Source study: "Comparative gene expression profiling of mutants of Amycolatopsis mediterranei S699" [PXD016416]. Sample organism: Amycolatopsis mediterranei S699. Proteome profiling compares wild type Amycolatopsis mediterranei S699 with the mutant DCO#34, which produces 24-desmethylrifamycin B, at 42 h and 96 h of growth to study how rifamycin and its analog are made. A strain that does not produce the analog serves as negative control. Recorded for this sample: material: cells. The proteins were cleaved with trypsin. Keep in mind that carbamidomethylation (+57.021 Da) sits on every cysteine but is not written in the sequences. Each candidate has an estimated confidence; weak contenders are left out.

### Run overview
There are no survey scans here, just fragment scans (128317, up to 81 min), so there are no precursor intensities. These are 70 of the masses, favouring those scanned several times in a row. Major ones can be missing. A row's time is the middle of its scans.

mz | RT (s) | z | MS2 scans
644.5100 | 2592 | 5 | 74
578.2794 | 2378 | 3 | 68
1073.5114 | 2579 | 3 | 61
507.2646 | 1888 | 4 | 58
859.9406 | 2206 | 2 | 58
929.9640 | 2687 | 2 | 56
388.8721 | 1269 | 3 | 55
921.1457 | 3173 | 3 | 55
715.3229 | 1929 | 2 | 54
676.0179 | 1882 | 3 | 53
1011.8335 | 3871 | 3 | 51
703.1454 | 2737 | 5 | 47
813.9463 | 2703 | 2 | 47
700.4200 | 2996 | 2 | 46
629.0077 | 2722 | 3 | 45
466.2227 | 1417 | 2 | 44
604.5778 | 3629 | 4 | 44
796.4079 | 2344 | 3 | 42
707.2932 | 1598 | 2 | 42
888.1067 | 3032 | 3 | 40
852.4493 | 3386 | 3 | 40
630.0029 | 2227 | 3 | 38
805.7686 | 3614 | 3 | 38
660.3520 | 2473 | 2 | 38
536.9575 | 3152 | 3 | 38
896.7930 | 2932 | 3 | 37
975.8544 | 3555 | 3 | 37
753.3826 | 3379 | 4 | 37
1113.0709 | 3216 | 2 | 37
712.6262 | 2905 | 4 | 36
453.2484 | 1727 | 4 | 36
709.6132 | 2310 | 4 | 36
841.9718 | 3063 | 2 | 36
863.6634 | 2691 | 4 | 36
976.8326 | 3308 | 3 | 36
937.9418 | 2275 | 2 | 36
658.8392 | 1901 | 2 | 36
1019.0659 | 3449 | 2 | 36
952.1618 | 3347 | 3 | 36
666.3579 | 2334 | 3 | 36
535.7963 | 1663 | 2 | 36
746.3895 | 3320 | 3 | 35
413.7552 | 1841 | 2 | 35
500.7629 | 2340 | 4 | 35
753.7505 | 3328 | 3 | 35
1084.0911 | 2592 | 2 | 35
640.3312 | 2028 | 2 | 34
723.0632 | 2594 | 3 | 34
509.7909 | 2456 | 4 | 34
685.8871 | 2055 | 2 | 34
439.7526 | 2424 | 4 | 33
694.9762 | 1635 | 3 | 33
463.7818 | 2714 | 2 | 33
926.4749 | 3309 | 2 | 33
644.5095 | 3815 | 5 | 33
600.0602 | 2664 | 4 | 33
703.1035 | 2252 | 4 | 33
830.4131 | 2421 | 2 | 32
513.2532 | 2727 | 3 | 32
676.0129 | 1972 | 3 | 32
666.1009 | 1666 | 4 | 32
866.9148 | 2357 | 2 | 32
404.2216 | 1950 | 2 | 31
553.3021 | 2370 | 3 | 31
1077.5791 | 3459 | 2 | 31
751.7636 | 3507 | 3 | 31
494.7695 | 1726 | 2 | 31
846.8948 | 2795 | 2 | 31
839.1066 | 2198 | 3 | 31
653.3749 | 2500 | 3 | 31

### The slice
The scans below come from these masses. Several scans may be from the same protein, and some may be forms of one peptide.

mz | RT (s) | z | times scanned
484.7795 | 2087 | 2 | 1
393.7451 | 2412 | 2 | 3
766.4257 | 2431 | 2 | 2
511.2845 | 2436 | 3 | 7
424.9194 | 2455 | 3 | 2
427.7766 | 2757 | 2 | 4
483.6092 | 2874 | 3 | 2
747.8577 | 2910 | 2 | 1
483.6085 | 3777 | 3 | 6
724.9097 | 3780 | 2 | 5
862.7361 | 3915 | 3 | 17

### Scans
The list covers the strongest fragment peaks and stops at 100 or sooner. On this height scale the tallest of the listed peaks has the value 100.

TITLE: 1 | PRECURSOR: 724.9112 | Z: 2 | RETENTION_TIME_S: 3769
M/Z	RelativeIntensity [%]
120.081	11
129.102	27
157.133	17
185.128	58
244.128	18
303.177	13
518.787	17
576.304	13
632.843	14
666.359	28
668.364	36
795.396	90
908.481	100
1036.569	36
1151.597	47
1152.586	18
Match: IAIDKLESYLAGR
Estimated confidence: 99%
Source protein: Glycine--tRNA ligase (glyQS, A0A9R0P2W5)
Assigned peaks: 303.18 [y3 +AGR]; 666.36 [y6 +SYL]; 795.40 [y7 +E]; 908.48 [y8 +L]; 1036.57 [y9 +K]; 518.79 [y9++]; 1151.60 [y10 +D]; 576.30 [y10++]; 632.84 [y11++ +I]; 668.36 [y12++ +A]; 185.13 [b2 +IA]; 157.13 [a2]; 244.13 [int(DK)]

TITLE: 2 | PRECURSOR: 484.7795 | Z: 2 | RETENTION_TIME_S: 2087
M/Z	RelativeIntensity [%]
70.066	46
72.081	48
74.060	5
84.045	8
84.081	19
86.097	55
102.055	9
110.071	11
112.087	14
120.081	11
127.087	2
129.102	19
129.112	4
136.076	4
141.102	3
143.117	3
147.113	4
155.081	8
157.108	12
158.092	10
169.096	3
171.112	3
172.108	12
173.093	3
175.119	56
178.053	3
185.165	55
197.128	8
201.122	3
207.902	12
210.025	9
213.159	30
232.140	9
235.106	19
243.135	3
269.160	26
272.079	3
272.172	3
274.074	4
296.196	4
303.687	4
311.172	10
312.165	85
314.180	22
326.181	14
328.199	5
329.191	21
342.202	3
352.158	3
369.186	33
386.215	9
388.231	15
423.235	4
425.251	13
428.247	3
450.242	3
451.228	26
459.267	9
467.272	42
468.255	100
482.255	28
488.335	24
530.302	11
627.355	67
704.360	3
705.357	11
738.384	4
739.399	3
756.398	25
Match: VIEPAAGVGR
Estimated confidence: 99%
Source protein: Glycine--tRNA ligase (glyQS, A0A9R0P2W5)
Assigned peaks: 175.12 [y1 +R]; 232.14 [y2 +G]; 388.23 [y4 +GV]; 459.27 [y5 +A]; 530.30 [y6 +A]; 627.36 [y7 +P]; 314.18 [y7++]; 756.40 [y8 +E]; 213.16 [b2 +VI]; 342.20 [b3 +E]; 157.11 [y1-H2O]; 158.09 [y1-NH3]; 738.38 [y8-H2O]; 185.17 [a2]; 70.07 [immonium P]; 72.08 [immonium V]; 84.05 [immonium E-H2O]; 86.10 [immonium L/I]; 102.06 [immonium E]; 112.09 [immonium R-NH3]; 129.11 [immonium R]

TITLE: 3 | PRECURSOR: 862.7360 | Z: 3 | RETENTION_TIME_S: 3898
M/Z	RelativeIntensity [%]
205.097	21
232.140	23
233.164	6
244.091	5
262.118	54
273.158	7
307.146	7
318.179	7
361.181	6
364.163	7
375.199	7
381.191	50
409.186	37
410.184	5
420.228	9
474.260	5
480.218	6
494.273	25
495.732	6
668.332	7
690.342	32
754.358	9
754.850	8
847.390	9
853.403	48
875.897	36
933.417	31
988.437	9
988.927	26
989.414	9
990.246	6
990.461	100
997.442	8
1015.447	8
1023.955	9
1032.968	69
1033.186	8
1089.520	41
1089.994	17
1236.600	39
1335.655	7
Match: unidentified

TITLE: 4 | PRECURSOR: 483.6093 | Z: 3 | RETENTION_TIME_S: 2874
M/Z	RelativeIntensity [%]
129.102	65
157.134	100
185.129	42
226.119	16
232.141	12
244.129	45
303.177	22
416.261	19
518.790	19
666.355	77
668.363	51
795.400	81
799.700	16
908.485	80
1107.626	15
The same neutral mass as scan 1, at another charge, but 15 min earlier. Recurring here: scan 1's b2, y3, y6, y7, y8, y9++ and y12++.
Match: IAIDKLESYLAGR
Estimated confidence: 99%
Source protein: Glycine--tRNA ligase (glyQS, A0A9R0P2W5)
Assigned peaks: 232.14 [y2 +GR]; 303.18 [y3 +A]; 416.26 [y4 +L]; 666.36 [y6 +SY]; 795.40 [y7 +E]; 908.49 [y8 +L]; 518.79 [y9++ +K]; 668.36 [y12++ +AID]; 185.13 [b2 +IA]; 157.13 [a2]; 244.13 [int(DK)]

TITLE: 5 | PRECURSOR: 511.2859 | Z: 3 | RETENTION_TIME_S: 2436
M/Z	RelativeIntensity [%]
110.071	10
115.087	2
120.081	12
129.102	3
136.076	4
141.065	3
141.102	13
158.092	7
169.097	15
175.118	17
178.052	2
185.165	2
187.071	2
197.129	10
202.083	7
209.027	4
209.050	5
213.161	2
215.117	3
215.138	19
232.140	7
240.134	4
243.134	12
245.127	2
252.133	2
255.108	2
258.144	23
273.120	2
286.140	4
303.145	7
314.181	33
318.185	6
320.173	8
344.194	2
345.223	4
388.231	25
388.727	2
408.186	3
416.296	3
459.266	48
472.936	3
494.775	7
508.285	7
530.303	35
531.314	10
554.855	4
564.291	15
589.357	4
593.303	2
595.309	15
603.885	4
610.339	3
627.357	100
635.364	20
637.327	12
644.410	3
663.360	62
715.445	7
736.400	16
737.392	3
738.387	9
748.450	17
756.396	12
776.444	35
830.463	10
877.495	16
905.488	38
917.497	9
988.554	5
Compared with scan 2, this peptide measures about 563.29 Da heavier. Recurring here: scan 2's y1, y2, y4, y5, y6, y7, y7++ and y8. Shifted by that mass: scan 2's b2 to 776.44 (b6 here), b3 to 905.49 (b7 here).
Match: YRPFVIEPAAGVGR
Estimated confidence: 99%
Source protein: Glycine--tRNA ligase (glyQS, A0A9R0P2W5)
Assigned peaks: 175.12 [y1 +R]; 232.14 [y2 +G]; 388.23 [y4 +GV]; 459.27 [y5 +A]; 530.30 [y6 +A]; 627.36 [y7 +P]; 314.18 [y7++]; 756.40 [y8 +E]; 320.17 [b2 +YR]; 564.29 [b4 +PF]; 663.36 [b5 +V]; 776.44 [b6 +I]; 388.73 [b6++]; 905.49 [b7 +E]; 158.09 [y1-NH3]; 738.39 [y8-H2O]; 303.15 [b2-NH3]; 635.36 [a5]; 748.45 [a6]; 877.50 [a7]; 141.10 [int(PA-CO)]; 169.10 [int(PA)]; 185.17 [int(VI-CO)]; 213.16 [int(VI)]; 240.13 [int(PAA)]; 245.13 [int(PF)]; 344.19 [int(PFV)]; 120.08 [immonium F]; 136.08 [immonium Y]
Looks chimeric with: ELVSNASDALDKLR, 3+, precursor 510.94. Ions: 243.13 [b2]; 416.30 [y3]; 644.41 [y5]; 715.45 [y6]; 917.50 [y8]

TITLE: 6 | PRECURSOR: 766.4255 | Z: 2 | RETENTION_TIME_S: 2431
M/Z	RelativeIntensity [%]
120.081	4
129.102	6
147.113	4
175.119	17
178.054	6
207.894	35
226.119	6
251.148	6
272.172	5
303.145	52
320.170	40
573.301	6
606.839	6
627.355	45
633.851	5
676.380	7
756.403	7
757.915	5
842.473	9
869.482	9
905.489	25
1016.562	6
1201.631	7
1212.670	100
Same neutral mass as scan 5, in a different charge state and at about the same time. Shared peaks include scan 5's b2, b7, y1, y7 and y8.
Match: YRPFVIEPAAGVGR
Estimated confidence: 90%
Source protein: Glycine--tRNA ligase (glyQS, A0A9R0P2W5)
Assigned peaks: 175.12 [y1 +R]; 627.36 [y7]; 756.40 [y8 +E]; 869.48 [y9 +I]; 1212.67 [y12 +PFV]; 606.84 [y12++]; 320.17 [b2 +YR]; 905.49 [b7]; 1201.63 [b11]; 676.38 [y13-NH3++]; 303.15 [b2-NH3]; 757.92 [p-NH3++]; 120.08 [immonium F]

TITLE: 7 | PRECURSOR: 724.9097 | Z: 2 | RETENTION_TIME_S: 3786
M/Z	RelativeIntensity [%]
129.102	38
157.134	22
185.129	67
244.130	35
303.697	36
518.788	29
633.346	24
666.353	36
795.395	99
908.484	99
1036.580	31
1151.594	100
Same neutral mass as scan 4, in a different charge state, but 15 min later. Shared peaks include that scan's b2, y6, y7, y8 and y9++.
Match: IAIDKLESYLAGR
Estimated confidence: 99%
Source protein: Glycine--tRNA ligase (glyQS, A0A9R0P2W5)
Assigned peaks: 666.35 [y6]; 795.40 [y7 +E]; 908.48 [y8 +L]; 1036.58 [y9 +K]; 518.79 [y9++]; 1151.59 [y10 +D]; 185.13 [b2 +IA]; 157.13 [a2]; 244.13 [int(DK)]

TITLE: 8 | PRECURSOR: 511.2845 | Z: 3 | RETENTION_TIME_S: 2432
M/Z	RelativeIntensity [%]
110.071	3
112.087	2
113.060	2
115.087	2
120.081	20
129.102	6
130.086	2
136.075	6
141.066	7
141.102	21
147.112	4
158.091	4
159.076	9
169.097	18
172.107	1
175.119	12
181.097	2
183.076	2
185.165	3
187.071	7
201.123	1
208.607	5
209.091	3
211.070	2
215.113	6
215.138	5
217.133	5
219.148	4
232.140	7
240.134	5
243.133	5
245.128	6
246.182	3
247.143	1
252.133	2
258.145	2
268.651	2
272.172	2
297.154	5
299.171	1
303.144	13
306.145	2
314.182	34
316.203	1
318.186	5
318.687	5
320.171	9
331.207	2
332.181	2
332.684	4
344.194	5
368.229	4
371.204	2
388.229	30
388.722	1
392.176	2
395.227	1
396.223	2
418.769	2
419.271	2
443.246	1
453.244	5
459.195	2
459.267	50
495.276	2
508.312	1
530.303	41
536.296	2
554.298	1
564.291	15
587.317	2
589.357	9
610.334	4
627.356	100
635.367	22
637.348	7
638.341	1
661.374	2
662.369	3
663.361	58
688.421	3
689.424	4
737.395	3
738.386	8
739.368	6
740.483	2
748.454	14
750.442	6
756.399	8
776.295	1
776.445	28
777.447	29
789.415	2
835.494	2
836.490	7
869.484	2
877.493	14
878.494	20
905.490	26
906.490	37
Same precursor as scan 5 and at about the same time. Recurring here: scan 5's y1, y2, y4, y5, y6, y7, y7++ and y8.
Match: YRPFVIEPAAGVGR
Estimated confidence: 99%
Source protein: Glycine--tRNA ligase (glyQS, A0A9R0P2W5)
Assigned peaks: 175.12 [y1 +R]; 232.14 [y2 +G]; 331.21 [y3 +V]; 388.23 [y4 +G]; 459.27 [y5 +A]; 530.30 [y6 +A]; 627.36 [y7 +P]; 314.18 [y7++]; 756.40 [y8 +E]; 869.48 [y9 +I]; 320.17 [b2 +YR]; 564.29 [b4 +PF]; 663.36 [b5 +V]; 332.18 [b5++]; 776.45 [b6 +I]; 388.72 [b6++]; 905.49 [b7 +E]; 453.24 [b7++]; 158.09 [y1-NH3]; 215.11 [y2-NH3]; 371.20 [y4-NH3]; 610.33 [y7-NH3]; 738.39 [y8-H2O]; 739.37 [y8-NH3]; 303.14 [b2-NH3]; 536.30 [a4]; 635.37 [a5]; 748.45 [a6]; 877.49 [a7]; 141.10 [int(PA-CO)]; 169.10 [int(PA)]; 215.14 [int(IE-CO)]; 217.13 [int(PF-CO)]; 219.15 [int(FV-CO)]; 240.13 [int(PAA)]; 243.13 [int(IE)]; 245.13 [int(PF)]; 247.14 [int(FV)]; 297.15 [int(PAAG)]; 299.17 [int(AAGV)]; 344.19 [int(PFV)]; 396.22 [int(PAAGV)]; 112.09 [immonium R-NH3]; 120.08 [immonium F]; 136.08 [immonium Y]

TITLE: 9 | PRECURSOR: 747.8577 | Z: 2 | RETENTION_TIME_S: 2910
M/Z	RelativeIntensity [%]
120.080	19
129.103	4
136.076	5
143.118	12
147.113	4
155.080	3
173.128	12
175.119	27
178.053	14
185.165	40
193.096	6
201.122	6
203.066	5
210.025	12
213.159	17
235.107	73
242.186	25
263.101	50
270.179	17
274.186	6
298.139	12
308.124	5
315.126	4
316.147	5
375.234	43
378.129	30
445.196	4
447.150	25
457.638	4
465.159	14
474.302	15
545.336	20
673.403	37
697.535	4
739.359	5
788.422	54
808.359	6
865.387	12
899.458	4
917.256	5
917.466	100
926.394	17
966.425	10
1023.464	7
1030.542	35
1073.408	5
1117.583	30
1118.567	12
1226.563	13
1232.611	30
Match: DFDSLEDQAVTVR
Estimated confidence: 99%
Source protein: Glycine--tRNA ligase (glyQS, A0A9R0P2W5)
Assigned peaks: 175.12 [y1 +R]; 274.19 [y2 +V]; 375.23 [y3 +T]; 474.30 [y4 +V]; 545.34 [y5 +A]; 673.40 [y6 +Q]; 788.42 [y7 +D]; 917.47 [y8 +E]; 1030.54 [y9 +L]; 1117.58 [y10 +S]; 1232.61 [y11 +D]; 263.10 [b2 +DF]; 378.13 [b3 +D]; 465.16 [b4 +S]; 899.46 [y8-H2O]; 447.15 [b4-H2O]; 235.11 [a2]; 173.13 [int(SL-CO)]; 201.12 [int(SL)]; 203.07 [int(DS)]; 298.14 [int(DSL-H2O)]; 316.15 [int(DSL)]; 120.08 [immonium F]

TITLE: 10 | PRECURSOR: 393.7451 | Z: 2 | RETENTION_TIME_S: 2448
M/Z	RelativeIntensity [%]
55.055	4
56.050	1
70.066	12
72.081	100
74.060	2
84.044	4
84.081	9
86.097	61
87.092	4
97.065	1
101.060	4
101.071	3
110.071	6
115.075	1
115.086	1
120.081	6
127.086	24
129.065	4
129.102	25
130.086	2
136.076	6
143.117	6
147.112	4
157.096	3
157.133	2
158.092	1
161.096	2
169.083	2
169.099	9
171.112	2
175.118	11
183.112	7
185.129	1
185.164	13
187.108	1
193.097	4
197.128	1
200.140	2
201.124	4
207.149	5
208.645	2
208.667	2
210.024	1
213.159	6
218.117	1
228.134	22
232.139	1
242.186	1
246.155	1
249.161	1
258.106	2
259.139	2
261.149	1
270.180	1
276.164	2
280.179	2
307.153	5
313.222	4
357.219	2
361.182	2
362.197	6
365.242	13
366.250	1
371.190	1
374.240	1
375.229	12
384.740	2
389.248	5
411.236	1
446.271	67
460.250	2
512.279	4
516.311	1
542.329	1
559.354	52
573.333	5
Match: AGVIGLTR
Estimated confidence: 90%
Source protein: Short-chain dehydrogenase/reductase SDR (RAM_27660, A0A9R0UAN4)
Assigned peaks: 175.12 [y1 +R]; 276.16 [y2 +T]; 389.25 [y3 +L]; 446.27 [y4 +G]; 559.35 [y5 +I]; 280.18 [y5++]; 129.07 [b2 +AG]; 228.13 [b3 +V]; 158.09 [y1-NH3]; 259.14 [y2-NH3]; 542.33 [y5-NH3]; 101.07 [a2]; 200.14 [a3]; 384.74 [p-H2O++]; 129.10 [int(GV-CO)]; 143.12 [int(IG-CO)]; 157.10 [int(GV)]; 171.11 [int(IG)]; 185.16 [int(VI-CO)]; 213.16 [int(VI)]; 270.18 [int(GVI)]; 72.08 [immonium V]; 74.06 [immonium T]; 86.10 [immonium L/I]

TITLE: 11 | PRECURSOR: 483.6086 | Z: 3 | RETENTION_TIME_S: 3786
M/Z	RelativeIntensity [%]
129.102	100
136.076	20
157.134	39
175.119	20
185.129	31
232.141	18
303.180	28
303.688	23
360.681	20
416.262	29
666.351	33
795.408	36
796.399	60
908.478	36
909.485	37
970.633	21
The same neutral mass as scan 7, in a different charge state and at about the same time. Shared peaks include scan 7's b2, y6, y7 and y8.
Match: IAIDKLESYLAGR
Estimated confidence: 99%
Source protein: Glycine--tRNA ligase (glyQS, A0A9R0P2W5)
Assigned peaks: 175.12 [y1 +R]; 232.14 [y2 +G]; 303.18 [y3 +A]; 416.26 [y4 +L]; 666.35 [y6 +SY]; 795.41 [y7 +E]; 908.48 [y8 +L]; 185.13 [b2 +IA]; 157.13 [a2]; 136.08 [immonium Y]; 909.49 [y8 iso1]

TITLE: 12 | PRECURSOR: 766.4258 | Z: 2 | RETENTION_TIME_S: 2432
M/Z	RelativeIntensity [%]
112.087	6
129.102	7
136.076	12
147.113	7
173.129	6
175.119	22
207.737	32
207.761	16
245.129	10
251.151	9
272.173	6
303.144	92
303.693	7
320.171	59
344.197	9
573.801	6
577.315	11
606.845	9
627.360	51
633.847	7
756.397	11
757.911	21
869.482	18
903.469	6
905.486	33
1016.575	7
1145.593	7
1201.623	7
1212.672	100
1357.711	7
Same precursor as scan 6 and at about the same time. Recurring here: that scan's b2, b7, y1, y7, y8, y9, y12 and y12++.
Match: YRPFVIEPAAGVGR
Estimated confidence: 90%
Source protein: Glycine--tRNA ligase (glyQS, A0A9R0P2W5)
Assigned peaks: 175.12 [y1 +R]; 627.36 [y7]; 756.40 [y8 +E]; 869.48 [y9 +I]; 1212.67 [y12 +PFV]; 606.85 [y12++]; 320.17 [b2 +YR]; 905.49 [b7]; 303.14 [b2-NH3]; 757.91 [p-NH3++]; 245.13 [int(PF)]; 344.20 [int(PFV)]; 112.09 [immonium R-NH3]; 136.08 [immonium Y]

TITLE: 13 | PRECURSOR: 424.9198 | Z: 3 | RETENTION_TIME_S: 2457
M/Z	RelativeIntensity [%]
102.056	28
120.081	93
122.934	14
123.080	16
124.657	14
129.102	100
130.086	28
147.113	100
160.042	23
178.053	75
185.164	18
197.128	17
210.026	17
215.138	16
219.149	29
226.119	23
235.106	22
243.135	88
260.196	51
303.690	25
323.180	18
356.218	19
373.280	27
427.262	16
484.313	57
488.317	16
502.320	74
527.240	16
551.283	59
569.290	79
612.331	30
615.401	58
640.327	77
Match: no confident match

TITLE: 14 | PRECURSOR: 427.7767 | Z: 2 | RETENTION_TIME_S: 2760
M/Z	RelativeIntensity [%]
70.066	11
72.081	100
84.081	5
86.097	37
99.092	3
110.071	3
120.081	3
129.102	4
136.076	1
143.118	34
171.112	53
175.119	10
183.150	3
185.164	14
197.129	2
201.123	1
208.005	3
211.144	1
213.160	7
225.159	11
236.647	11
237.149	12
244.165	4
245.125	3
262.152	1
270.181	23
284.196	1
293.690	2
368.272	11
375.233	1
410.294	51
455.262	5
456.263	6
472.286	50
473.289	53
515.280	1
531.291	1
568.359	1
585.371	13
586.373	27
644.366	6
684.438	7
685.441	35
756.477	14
Match: VAVLPLSR
Estimated confidence: 99%
Source protein: Glycine--tRNA ligase (glyQS, A0A9R0P2W5)
Assigned peaks: 175.12 [y1 +R]; 262.15 [y2 +S]; 375.23 [y3 +L]; 472.29 [y4 +P]; 236.65 [y4++]; 585.37 [y5 +L]; 684.44 [y6 +V]; 171.11 [b2 +VA]; 270.18 [b3 +V]; 245.13 [y2-NH3]; 455.26 [y4-NH3]; 143.12 [a2]; 183.15 [int(LP-CO)]; 185.16 [int(VL-CO)]; 201.12 [int(LS)]; 211.14 [int(LP)]; 213.16 [int(VL)]; 284.20 [int(AVL)]; 70.07 [immonium P]; 72.08 [immonium V]; 86.10 [immonium L/I]

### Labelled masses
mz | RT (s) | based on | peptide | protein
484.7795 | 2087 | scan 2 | VIEPAAGVGR | glyQS
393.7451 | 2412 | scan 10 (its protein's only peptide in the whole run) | AGVIGLTR | Short-chain dehydrogenase/reductase SDR (A0A9R0UAN4) (rests on one peptide)
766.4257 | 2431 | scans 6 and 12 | YRPFVIEPAAGVGR | glyQS
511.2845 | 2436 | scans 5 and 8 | YRPFVIEPAAGVGR | glyQS
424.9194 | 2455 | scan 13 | unlabelled | -
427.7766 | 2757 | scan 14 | VAVLPLSR | glyQS
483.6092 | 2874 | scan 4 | IAIDKLESYLAGR | glyQS
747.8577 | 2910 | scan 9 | DFDSLEDQAVTVR | glyQS
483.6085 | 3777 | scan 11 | IAIDKLESYLAGR | glyQS
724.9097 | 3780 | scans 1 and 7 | IAIDKLESYLAGR | glyQS
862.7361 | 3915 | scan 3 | unlabelled | -

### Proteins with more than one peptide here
- Scans 1, 2, 4, 5, 6, 7, 8, 9, 11, 12 and 14: 5 peptides of Glycine--tRNA ligase (glyQS, A0A9R0P2W5). These scans cover residues 317-330, 369-376, 424-436 and 446-458 of its 462 residues.